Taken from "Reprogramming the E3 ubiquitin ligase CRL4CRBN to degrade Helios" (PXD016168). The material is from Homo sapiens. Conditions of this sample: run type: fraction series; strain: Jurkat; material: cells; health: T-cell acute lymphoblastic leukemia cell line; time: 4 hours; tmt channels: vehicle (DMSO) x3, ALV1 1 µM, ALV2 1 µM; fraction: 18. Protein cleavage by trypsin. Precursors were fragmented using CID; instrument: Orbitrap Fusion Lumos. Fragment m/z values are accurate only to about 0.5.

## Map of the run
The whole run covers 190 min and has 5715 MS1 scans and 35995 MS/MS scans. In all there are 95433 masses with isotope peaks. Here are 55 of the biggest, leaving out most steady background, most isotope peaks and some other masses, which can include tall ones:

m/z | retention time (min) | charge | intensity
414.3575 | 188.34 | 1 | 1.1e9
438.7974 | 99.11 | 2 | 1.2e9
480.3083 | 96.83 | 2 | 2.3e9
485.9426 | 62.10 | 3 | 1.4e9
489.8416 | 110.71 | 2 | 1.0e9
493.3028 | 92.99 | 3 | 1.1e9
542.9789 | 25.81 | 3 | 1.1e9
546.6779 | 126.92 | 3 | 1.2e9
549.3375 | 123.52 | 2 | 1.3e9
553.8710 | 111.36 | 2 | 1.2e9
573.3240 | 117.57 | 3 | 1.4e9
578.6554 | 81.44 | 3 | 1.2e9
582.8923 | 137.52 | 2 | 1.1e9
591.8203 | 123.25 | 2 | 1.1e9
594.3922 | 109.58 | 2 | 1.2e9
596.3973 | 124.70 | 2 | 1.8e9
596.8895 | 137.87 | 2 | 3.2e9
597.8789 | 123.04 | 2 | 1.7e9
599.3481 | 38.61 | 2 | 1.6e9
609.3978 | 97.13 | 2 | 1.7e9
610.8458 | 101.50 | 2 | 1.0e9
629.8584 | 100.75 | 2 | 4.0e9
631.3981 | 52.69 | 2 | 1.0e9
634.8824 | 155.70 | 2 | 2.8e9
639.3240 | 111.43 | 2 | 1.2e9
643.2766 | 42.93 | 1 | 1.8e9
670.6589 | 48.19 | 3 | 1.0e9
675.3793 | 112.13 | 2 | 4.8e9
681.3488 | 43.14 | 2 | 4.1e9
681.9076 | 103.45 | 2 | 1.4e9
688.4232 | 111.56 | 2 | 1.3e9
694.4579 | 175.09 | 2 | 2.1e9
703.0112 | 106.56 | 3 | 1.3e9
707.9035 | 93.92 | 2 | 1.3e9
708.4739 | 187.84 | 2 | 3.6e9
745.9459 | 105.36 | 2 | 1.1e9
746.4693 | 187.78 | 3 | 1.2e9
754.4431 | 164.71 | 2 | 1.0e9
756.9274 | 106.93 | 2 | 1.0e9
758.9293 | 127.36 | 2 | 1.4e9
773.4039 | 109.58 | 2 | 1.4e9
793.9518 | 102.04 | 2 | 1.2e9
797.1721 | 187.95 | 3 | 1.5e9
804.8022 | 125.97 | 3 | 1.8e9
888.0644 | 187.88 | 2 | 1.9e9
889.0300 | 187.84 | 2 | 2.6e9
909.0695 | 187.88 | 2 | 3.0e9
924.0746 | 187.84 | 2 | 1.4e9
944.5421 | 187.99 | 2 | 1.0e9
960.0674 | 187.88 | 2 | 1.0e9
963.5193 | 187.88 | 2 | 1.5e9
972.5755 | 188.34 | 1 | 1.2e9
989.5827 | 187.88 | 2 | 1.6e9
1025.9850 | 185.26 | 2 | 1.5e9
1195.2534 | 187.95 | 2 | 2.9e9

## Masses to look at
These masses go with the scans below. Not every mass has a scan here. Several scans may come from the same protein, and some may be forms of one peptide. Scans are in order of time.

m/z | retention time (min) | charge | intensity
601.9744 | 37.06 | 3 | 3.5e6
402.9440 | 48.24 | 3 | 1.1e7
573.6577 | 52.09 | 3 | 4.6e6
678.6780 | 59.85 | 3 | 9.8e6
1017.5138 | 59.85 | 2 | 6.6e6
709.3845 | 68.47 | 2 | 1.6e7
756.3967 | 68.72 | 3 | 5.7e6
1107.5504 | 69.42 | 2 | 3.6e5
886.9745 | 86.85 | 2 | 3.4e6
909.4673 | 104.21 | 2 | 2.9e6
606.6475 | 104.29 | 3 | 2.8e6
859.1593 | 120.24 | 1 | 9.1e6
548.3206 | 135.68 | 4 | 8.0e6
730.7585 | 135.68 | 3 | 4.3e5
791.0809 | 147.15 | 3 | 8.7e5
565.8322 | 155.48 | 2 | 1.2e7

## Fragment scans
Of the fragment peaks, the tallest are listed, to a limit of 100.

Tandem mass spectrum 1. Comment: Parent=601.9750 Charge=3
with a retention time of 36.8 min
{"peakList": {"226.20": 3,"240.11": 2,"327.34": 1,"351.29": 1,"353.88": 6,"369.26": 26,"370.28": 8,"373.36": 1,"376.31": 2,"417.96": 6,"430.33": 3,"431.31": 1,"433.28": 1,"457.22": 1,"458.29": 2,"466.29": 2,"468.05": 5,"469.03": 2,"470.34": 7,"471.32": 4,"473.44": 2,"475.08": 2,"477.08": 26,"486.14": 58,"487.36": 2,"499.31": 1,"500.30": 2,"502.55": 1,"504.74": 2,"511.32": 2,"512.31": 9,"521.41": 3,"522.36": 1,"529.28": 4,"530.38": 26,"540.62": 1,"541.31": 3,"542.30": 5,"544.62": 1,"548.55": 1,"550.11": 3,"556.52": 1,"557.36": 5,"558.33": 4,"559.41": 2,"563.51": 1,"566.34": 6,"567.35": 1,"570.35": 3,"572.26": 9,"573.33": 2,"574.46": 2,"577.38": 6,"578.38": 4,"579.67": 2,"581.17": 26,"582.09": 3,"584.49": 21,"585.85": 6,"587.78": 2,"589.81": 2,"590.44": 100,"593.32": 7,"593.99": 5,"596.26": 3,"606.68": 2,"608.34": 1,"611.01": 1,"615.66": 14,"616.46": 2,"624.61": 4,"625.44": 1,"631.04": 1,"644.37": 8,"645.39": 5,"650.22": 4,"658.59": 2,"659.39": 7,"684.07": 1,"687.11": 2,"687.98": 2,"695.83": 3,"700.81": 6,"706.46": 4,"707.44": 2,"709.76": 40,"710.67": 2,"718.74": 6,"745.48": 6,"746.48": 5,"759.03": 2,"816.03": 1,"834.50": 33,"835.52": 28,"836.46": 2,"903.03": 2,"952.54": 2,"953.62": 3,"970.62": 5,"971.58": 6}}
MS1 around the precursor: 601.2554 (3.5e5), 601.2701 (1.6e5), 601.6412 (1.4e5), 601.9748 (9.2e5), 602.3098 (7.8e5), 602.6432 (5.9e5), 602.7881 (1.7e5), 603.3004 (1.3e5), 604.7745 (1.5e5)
Interpretation: (tmt)-EAFEQPQTSSTPPR
Confidence in the match: very strong
Source protein: Dual specificity mitogen-activated protein kinase kinase 6 (MAP2K6, P52564)
Marked peaks: y3 (369.26); y3 isotope (370.28); b2 (430.33); y4 (470.34); y9-H2O++ (477.08); y9++ (486.14); b7++ (530.38); y5 (557.36); b8-H2O++ or b8-NH3++ (572.26); b3 (577.38); b8++ (581.17); y6 (644.37); y12++ (687.98); b4 (706.46); b4 isotope (707.44); b11-H2O++ (709.76); y7 (745.48); b5 (834.50); y9 (970.62)

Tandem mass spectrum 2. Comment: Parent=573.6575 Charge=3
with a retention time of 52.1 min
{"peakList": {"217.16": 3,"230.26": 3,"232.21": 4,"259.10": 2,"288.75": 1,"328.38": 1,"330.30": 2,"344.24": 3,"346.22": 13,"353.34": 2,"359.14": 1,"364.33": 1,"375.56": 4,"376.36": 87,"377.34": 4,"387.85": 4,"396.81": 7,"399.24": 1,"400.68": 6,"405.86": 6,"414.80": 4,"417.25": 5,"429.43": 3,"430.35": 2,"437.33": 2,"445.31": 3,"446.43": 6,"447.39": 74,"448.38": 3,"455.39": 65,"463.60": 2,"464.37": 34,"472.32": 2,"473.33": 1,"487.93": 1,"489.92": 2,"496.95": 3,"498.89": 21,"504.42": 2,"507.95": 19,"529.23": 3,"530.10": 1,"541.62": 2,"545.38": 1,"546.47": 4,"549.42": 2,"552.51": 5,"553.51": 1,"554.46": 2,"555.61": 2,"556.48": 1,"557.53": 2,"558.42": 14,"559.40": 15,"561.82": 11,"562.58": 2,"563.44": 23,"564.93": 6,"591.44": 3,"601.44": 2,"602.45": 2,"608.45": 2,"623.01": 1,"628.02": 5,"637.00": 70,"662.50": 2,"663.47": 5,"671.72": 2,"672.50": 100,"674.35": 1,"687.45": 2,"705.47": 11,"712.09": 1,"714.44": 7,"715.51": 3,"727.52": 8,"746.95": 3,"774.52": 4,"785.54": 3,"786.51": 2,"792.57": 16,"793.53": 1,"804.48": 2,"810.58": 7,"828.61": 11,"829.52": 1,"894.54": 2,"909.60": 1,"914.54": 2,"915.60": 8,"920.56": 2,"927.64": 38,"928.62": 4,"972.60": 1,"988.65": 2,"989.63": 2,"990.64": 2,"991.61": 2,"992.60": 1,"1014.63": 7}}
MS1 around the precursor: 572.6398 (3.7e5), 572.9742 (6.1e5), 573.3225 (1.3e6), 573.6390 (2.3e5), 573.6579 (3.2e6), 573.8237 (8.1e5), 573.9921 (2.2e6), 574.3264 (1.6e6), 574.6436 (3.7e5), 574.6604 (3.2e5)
Interpretation: (tmt)-TVEPATVSEEAK(tmt)
Confidence in the match: very strong
Source protein: Msx2-interacting protein (SPEN, Q96T58)
Marked peaks: y1 (376.36); y1 isotope (377.34); y5++ (396.81); b6++ (414.80); y6++ (446.43); y2 (447.39); y2 isotope (448.38); b7-H2O++ (455.39); b7++ (464.37); y7++ (496.95); b8-H2O++ (498.89); b8++ (507.95); y3-H2O (558.42); b3 (559.40); b9-H2O++ (563.44); b10++ (637.00); b11++ (672.50); y4-H2O (687.45); y4 (705.47); b5 (727.52); y5-H2O (774.52); y5 (792.57); y5 isotope (793.53); b6 (828.61); b6 isotope (829.52); b7 (927.64); b7 isotope (928.62); b8 (1014.63)

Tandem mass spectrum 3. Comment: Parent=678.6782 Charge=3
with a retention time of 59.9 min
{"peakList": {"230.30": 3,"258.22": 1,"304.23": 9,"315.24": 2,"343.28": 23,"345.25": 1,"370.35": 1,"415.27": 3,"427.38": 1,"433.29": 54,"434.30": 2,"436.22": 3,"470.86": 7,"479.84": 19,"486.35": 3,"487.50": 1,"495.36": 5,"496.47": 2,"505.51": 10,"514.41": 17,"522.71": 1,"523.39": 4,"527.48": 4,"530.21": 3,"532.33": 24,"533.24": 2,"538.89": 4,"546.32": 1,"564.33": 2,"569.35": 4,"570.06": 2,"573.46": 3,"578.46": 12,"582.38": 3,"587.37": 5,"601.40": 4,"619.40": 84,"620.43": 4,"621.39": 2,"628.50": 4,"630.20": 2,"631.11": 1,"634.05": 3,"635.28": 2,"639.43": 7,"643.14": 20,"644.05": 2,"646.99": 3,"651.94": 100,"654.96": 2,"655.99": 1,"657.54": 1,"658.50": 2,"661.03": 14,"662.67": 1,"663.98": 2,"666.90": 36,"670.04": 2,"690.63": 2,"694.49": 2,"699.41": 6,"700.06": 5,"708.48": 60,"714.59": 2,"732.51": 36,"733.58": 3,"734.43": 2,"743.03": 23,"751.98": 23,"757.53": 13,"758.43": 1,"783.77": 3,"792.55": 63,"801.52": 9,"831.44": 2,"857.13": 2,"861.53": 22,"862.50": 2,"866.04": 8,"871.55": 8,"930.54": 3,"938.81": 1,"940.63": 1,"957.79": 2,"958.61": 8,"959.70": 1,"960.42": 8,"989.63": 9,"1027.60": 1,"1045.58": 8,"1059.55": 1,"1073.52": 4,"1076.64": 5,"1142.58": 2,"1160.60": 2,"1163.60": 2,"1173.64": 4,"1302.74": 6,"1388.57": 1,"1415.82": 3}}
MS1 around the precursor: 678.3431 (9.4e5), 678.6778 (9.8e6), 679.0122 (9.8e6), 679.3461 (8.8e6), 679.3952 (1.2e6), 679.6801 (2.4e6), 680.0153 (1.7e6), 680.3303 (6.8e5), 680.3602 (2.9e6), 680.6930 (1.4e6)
Interpretation: (tmt)-IPSTENSSQEISVEER
Confidence in the match: very strong
Source protein: Msx2-interacting protein (SPEN, Q96T58)
Marked peaks: y2 (304.23); b1 (343.28); y3-H2O (415.27); y3 (433.29); y3 isotope (434.30); b7++ (479.84); y8-H2O++ (486.35); y8++ (495.36); b8-H2O++ or y4-H2O (514.41); b8++ (523.39); b3 (527.48); y4 (532.33); y4 isotope (533.24); y9++ (538.89); y10-H2O++ (573.46); b9-H2O++ (578.46); y10++ (582.38); b9++ (587.37); y5-H2O (601.40); y5 (619.40); y5 isotope (620.43); b4 (628.50); y11++ (639.43); b10-H2O++ (643.14); b10++ (651.94); b11-H2O++ (699.41); b11++ (708.48); y6 (732.51); y6 isotope (733.58); b12-H2O++ (743.03); b12++ (751.98); b5 (757.53); b5 isotope (758.43); b13-H2O++ (792.55); b13++ (801.52); y7 (861.53); y7 isotope (862.50); b14++ (866.04); b6 (871.55); b7 (958.61); b7 isotope (959.70); y8 (989.63); b8 (1045.58); y9 (1076.64); y10 (1163.60); b9 (1173.64); b10 (1302.74); b11 (1415.82)

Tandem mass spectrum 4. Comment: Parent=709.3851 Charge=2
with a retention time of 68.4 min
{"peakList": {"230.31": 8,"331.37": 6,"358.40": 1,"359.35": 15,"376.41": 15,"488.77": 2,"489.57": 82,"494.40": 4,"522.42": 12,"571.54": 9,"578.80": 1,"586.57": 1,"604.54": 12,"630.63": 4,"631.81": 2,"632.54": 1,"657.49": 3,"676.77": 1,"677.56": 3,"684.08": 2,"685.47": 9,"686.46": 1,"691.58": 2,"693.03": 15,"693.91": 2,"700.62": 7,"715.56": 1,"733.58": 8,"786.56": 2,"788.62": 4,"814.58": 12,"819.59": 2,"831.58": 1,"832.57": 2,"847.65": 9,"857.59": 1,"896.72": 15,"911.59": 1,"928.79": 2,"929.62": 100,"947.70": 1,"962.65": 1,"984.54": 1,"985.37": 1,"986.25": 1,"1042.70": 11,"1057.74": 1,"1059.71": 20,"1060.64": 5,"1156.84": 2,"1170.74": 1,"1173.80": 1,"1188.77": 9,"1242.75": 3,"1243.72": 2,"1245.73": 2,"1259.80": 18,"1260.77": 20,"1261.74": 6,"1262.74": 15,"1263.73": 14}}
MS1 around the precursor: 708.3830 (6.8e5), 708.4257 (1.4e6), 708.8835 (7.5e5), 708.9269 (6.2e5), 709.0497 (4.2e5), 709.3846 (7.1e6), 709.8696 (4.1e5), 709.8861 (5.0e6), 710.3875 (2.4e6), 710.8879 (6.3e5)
Interpretation: (tmt)-EYYEDIK(tmt)
Confidence in the match: very strong
Source protein: Lipid droplet-associated hydrolase (LDAH, Q9H6V9)
Marked peaks: a1 (331.37); b1 (359.35); y1 (376.41); y2 (489.57); a2 (494.40); b2 (522.42); y3 (604.54); a3 (657.49); b3 (685.47); b3 isotope (686.46); precursor-H2O++ (700.62); y4 (733.58); a4 (786.56); b4 (814.58); y5 (896.72); b5 (929.62); b6 or y6-NH3 (1042.70); y6 (1059.71); y6 isotope (1060.64)

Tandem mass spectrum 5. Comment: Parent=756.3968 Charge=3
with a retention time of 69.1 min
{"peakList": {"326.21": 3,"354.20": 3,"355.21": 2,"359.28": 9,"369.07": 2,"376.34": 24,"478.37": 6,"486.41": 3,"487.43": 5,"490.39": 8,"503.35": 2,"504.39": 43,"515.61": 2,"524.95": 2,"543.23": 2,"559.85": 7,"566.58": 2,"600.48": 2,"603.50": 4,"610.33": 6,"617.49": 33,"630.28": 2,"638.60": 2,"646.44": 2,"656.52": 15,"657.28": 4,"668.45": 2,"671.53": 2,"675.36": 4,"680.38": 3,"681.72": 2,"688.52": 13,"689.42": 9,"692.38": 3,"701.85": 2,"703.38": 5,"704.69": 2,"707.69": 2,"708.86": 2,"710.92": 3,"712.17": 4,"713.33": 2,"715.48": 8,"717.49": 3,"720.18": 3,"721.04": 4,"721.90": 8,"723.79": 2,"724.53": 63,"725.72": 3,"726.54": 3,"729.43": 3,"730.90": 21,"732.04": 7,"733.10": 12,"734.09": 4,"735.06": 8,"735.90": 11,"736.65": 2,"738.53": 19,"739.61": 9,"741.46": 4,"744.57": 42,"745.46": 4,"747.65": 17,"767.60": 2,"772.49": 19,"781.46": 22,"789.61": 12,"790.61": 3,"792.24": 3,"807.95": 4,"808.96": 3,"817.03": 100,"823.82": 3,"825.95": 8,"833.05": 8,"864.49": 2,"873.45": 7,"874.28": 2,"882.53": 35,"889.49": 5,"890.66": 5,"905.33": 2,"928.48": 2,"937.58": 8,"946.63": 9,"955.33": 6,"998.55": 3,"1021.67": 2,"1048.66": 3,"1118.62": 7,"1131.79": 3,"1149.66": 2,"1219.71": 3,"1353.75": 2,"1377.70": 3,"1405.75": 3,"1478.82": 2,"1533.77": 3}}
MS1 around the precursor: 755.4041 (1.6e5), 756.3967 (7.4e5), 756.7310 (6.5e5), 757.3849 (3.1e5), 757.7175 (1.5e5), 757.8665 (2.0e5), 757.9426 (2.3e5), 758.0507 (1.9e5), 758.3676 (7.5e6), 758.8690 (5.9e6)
Interpretation: (tmt)-EPPC(cam)NQYTGTTTALQK(tmt)
Confidence in the match: very strong
Source protein: Isoform 2 of cAMP-dependent protein kinase catalytic subunit beta (PRKACB, P22694-2)
Marked peaks: b1 (359.28); y1 (376.34); y2-H2O (486.41); y2 (504.39); y8++ (524.95); y3-NH3 (600.48); b8++ (610.33); y3 (617.49); y4-NH3 (671.53); y4 (688.52); y11++ (721.04); b11-H2O++ (730.90); y5-NH3 (772.49); b12-H2O++ (781.46); y5 (789.61); b13-H2O++ (817.03); b13++ (825.95); b14++ (882.53); b15++ (946.63); y8 (1048.66); b7 (1118.62); y9 (1149.66); b8 (1219.71); b10 (1377.70); b11 (1478.82)

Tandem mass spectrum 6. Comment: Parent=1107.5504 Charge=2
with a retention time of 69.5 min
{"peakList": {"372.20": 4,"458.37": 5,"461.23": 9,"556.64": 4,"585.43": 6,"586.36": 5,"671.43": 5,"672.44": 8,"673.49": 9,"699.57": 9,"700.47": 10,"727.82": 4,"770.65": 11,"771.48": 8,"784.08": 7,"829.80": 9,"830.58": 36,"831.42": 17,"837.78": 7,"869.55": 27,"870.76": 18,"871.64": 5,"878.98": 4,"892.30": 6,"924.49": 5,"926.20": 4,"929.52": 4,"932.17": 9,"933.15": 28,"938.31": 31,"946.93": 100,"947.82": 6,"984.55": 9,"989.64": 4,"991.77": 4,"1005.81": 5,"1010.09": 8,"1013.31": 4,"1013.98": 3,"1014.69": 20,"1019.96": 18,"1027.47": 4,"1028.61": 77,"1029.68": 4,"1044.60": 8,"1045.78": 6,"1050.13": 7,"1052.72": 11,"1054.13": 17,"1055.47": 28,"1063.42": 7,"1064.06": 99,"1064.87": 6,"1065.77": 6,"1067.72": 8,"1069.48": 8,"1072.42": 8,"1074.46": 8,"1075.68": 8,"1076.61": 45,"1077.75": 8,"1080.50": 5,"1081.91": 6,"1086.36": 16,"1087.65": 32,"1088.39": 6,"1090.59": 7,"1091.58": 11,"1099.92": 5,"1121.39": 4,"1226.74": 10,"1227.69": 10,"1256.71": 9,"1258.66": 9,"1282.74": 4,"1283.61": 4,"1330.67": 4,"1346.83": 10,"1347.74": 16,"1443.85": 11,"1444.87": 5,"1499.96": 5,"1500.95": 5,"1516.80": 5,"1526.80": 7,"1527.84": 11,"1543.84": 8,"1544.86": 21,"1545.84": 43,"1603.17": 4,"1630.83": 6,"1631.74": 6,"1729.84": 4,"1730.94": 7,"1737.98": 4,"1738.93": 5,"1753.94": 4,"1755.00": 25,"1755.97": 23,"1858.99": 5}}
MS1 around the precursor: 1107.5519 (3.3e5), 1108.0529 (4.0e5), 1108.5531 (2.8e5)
Interpretation: (tmt)-GAQVNAVNQNGC(cam)TPLHYAA
Confidence in the match: weak
Source protein: 26S proteasome non-ATPase regulatory subunit 10 (PSMD10, O75832), if the peptide is right
Marked peaks: a3 (458.37); y4 (461.23); b4 (585.43); y12++ (673.49); b5 (699.57); b6 (770.65); b7 (869.55); y8 (932.17); y9 (989.64); b11 (1282.74); b13-NH3 (1526.80); b13 (1543.84); b15 (1753.94)

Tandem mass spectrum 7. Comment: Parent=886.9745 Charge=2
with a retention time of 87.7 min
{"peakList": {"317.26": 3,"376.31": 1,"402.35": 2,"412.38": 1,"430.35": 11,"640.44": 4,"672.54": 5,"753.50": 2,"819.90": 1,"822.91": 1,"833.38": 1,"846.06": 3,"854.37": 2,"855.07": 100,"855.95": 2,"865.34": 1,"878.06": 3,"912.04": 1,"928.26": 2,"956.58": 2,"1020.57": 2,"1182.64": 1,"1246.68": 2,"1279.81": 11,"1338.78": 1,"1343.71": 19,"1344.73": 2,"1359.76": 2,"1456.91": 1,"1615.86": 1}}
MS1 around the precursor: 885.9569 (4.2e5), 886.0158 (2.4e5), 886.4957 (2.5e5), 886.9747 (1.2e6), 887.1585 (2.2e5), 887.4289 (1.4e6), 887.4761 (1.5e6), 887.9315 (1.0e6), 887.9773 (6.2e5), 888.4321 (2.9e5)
Interpretation: (tmt)-SIPPEGLAQSELM(ox)R
Confidence in the match: strong
Source protein: Phenylalanine--tRNA ligase alpha subunit (FARSA, Q9Y285)
Marked peaks: b1 (317.26); a2 (402.35); b2-H2O (412.38); b2 (430.35); y12++ (672.54); b5 (753.50); precursor-H2O++ (878.06); y9 (1020.57); b11 (1338.78); y12 (1343.71); y12 isotope (1344.73)

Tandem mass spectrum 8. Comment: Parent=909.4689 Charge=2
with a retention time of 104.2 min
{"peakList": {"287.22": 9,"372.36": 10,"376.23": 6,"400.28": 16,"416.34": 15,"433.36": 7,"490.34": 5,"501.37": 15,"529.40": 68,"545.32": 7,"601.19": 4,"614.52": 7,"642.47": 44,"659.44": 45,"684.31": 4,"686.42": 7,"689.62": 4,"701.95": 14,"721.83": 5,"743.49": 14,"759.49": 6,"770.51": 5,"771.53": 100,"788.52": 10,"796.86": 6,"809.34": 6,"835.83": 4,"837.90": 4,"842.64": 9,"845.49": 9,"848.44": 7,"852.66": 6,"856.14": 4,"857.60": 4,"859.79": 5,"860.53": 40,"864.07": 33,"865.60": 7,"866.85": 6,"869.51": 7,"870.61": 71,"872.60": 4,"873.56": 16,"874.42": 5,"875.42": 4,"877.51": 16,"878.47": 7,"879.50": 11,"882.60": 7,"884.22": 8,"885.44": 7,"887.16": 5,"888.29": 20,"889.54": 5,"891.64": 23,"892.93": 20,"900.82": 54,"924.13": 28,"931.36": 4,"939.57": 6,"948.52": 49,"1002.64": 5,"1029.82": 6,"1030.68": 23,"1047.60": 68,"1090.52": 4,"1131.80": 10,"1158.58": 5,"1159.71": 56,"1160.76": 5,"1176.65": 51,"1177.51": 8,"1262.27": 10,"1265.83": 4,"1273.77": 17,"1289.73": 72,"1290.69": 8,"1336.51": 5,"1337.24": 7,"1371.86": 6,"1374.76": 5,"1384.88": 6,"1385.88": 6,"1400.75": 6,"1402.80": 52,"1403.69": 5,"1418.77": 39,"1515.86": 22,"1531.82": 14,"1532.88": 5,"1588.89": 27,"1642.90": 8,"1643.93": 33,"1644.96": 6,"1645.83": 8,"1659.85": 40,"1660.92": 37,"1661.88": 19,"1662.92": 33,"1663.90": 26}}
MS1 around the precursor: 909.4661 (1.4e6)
Interpretation: (tmt)-GLELEVC(cam)ENELQR
Confidence in the match: very strong
Source protein: Leucine zipper putative tumor suppressor 1 (LZTS1, Q9Y250)
Marked peaks: b1 (287.22); a2 (372.36); b2 (400.28); y3 (416.34); a3 (501.37); b3 (529.40); y4 (545.32); a4 (614.52); b4 (642.47); y5 (659.44); a5 (743.49); y6-H2O (770.51); b5 (771.53); y6 (788.52); a6 (842.64); b6-H2O (852.66); b6 (870.61); precursor-H2O++ (900.82); y7 (948.52); a7 (1002.64); b7 (1030.68); y8 (1047.60); y9-H2O (1158.58); b8 (1159.71); b8 isotope (1160.76); y9 (1176.65); y9 isotope (1177.51); b9 (1273.77); y10 (1289.73); y10 isotope (1290.69); a10 (1374.76); b10-H2O (1384.88); y11-H2O (1400.75); b10 (1402.80); b10 isotope (1403.69); y11 (1418.77); b11 (1515.86); y12 (1531.82); y12 isotope (1532.88); b12 (1643.93); b12 isotope (1644.96)

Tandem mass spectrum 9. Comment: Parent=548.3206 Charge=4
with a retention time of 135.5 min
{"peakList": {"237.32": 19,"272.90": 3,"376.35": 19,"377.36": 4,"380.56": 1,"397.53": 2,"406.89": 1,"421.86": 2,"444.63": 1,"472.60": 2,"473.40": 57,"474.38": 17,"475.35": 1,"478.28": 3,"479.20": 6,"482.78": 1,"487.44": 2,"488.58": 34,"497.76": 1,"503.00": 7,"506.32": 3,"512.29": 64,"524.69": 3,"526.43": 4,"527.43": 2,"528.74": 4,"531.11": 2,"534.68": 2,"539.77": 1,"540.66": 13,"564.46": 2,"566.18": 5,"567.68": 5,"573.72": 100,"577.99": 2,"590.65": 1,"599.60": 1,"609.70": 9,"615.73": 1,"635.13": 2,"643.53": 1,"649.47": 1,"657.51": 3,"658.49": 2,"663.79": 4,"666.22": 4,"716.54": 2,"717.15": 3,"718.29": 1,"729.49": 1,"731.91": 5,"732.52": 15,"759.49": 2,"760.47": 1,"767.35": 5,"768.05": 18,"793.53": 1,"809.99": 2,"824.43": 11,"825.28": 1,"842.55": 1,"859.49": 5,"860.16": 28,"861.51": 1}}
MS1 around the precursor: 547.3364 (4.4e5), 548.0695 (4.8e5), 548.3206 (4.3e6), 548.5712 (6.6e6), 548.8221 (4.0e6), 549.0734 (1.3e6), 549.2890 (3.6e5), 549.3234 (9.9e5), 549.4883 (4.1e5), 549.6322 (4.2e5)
Interpretation: (tmt)-FPVWTISHAGHALAPK(tmt)
Confidence in the match: very strong
Source protein: Lipid droplet-associated hydrolase (LDAH, Q9H6V9)
Marked peaks: y2++ (237.32); y3++ (272.90); y1 (376.35); y2 (473.40); b11+++ (488.58); b12+++ (512.29); y3-H2O (526.43); y3-H2O isotope (527.43); y10++ (609.70); b9++ (635.13); y4 (657.51); y12++ (716.54); b11++ (731.91); b13++ (824.43)

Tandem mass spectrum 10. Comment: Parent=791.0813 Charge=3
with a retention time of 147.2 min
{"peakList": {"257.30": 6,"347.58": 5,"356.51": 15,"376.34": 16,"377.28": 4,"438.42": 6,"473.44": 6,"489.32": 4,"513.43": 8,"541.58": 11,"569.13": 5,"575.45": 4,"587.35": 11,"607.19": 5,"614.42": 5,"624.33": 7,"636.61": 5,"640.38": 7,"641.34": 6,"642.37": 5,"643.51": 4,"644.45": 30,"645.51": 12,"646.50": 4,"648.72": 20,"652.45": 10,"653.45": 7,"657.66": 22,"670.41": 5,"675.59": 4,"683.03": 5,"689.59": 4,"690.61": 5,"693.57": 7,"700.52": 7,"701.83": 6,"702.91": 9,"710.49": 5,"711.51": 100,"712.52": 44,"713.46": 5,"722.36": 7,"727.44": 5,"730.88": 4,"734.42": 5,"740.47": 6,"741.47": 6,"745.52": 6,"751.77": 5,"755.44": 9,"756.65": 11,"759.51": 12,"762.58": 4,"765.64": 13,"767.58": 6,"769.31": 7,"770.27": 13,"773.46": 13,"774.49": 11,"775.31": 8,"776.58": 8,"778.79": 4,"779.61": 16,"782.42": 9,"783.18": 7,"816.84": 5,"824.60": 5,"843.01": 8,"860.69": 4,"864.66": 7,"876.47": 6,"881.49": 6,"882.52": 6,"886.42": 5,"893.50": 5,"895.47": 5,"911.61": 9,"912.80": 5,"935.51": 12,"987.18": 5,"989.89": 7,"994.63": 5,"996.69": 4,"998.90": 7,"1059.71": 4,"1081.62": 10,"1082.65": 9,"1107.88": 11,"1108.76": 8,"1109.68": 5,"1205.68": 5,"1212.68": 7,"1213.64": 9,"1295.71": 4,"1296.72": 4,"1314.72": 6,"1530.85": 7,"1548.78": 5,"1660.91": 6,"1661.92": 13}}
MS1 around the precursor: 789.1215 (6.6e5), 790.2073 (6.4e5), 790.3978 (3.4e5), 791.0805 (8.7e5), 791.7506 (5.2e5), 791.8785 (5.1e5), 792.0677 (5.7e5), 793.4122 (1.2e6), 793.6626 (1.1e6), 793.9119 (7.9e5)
Interpretation: (tmt)-GNWGPPGGEMTFSIPTHK(tmt)
Confidence in the match: very strong
Source protein: Far upstream element-binding protein 2 (KHSRP, Q92945)
Marked peaks: y4++ (356.51); y1 (376.34); y1 isotope (377.28); y2 (513.43); b9++ (541.58); b3 (587.35); y3 (614.42); b4 (644.45); b4 isotope (645.51); b11++ (657.66); y4-H2O (693.57); y10++ (710.49); y4 (711.51); y4 isotope (712.52); b12++ (730.88); b5 (741.47); b13-H2O++ (765.64); y12++ (767.58); y5 (824.60); y14++ (864.66); b7 (895.47); y6 (911.61); y6 isotope (912.80); b8-NH3 (935.51); b9 (1081.62); b10 (1212.68); b11-H2O (1295.71); b11-H2O isotope (1296.72); b14 (1660.91)

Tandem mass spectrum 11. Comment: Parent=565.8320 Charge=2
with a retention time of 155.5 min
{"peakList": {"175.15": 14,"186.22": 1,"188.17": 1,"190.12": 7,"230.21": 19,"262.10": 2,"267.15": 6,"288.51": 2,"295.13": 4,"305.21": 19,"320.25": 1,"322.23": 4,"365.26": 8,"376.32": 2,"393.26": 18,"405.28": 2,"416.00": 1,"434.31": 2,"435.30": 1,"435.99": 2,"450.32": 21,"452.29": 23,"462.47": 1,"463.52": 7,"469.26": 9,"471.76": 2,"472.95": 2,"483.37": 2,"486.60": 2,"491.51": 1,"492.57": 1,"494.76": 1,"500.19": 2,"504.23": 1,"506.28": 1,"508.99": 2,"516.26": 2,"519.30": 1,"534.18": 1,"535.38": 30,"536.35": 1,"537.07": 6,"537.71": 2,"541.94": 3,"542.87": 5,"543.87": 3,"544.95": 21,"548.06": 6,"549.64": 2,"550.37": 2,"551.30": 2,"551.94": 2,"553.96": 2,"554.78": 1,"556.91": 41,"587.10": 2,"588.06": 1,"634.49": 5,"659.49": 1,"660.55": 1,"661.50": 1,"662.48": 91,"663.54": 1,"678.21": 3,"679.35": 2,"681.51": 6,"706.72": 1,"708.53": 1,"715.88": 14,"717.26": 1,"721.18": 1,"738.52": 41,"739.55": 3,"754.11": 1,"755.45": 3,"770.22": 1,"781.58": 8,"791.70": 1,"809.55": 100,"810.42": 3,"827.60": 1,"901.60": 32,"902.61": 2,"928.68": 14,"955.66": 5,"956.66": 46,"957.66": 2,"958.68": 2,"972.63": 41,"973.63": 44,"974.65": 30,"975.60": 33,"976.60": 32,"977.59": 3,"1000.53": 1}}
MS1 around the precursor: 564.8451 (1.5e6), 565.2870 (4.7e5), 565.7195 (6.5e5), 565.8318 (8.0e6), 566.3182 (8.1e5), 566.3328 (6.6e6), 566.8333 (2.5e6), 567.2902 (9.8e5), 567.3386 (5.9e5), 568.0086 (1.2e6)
Interpretation: (tmt)-YGLVFFR
Confidence in the match: strong
Source protein: Msx2-interacting protein (SPEN, Q96T58)
Marked peaks: y1 (175.15); y2-NH3 (305.21); y2 (322.23); a1 (365.26); b1 (393.26); b2 (450.32); y3-NH3 (452.29); y3 (469.26); a3 (535.38); y4-NH3 (551.30); precursor-H2O++ (556.91); a4 (634.49); b4 (662.48); b4 isotope (663.54); y5 (681.51); y6 (738.52); y6 isotope (739.55); a5 (781.58); b5 (809.55); b5 isotope (810.42); a6 (928.68); b6 (956.66); b6 isotope (957.66)

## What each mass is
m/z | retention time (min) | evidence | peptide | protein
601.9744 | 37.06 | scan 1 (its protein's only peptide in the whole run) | (tmt)-EAFEQPQTSSTPPR | MAP2K6 (rests on one peptide)
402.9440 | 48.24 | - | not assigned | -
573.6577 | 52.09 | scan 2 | (tmt)-TVEPATVSEEAK(tmt) | SPEN
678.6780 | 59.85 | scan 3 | (tmt)-IPSTENSSQEISVEER | SPEN
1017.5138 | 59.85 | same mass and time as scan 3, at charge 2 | (tmt)-IPSTENSSQEISVEER | SPEN
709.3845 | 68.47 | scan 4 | (tmt)-EYYEDIK(tmt) | LDAH
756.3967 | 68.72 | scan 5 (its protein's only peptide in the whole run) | (tmt)-EPPC(cam)NQYTGTTTALQK(tmt) | PRKACB (rests on one peptide)
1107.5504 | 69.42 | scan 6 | (tmt)-GAQVNAVNQNGC(cam)TPLHYAA (only a guess) | PSMD10, if the peptide is right
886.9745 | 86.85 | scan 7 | (tmt)-SIPPEGLAQSELM(ox)R | FARSA
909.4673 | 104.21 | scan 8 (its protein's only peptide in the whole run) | (tmt)-GLELEVC(cam)ENELQR | LZTS1 (rests on one peptide)
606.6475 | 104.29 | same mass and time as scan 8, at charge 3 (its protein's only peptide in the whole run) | (tmt)-GLELEVC(cam)ENELQR | LZTS1 (rests on one peptide)
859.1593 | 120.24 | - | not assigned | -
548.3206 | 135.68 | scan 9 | (tmt)-FPVWTISHAGHALAPK(tmt) | LDAH
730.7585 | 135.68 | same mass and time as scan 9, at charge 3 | (tmt)-FPVWTISHAGHALAPK(tmt) | LDAH
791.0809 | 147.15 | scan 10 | (tmt)-GNWGPPGGEMTFSIPTHK(tmt) | KHSRP
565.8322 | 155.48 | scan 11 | (tmt)-YGLVFFR | SPEN

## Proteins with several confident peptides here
- Scans 2, 3 and 11: 3 peptides of Msx2-interacting protein (SPEN, Q96T58). These scans cover residues 378-384, 1673-1684 and 2405-2420 of its 3664 residues.
- Scans 4 and 9: 2 peptides of Lipid droplet-associated hydrolase (LDAH, Q9H6V9). These scans cover residues 75-90 and 277-283 of its 325 residues.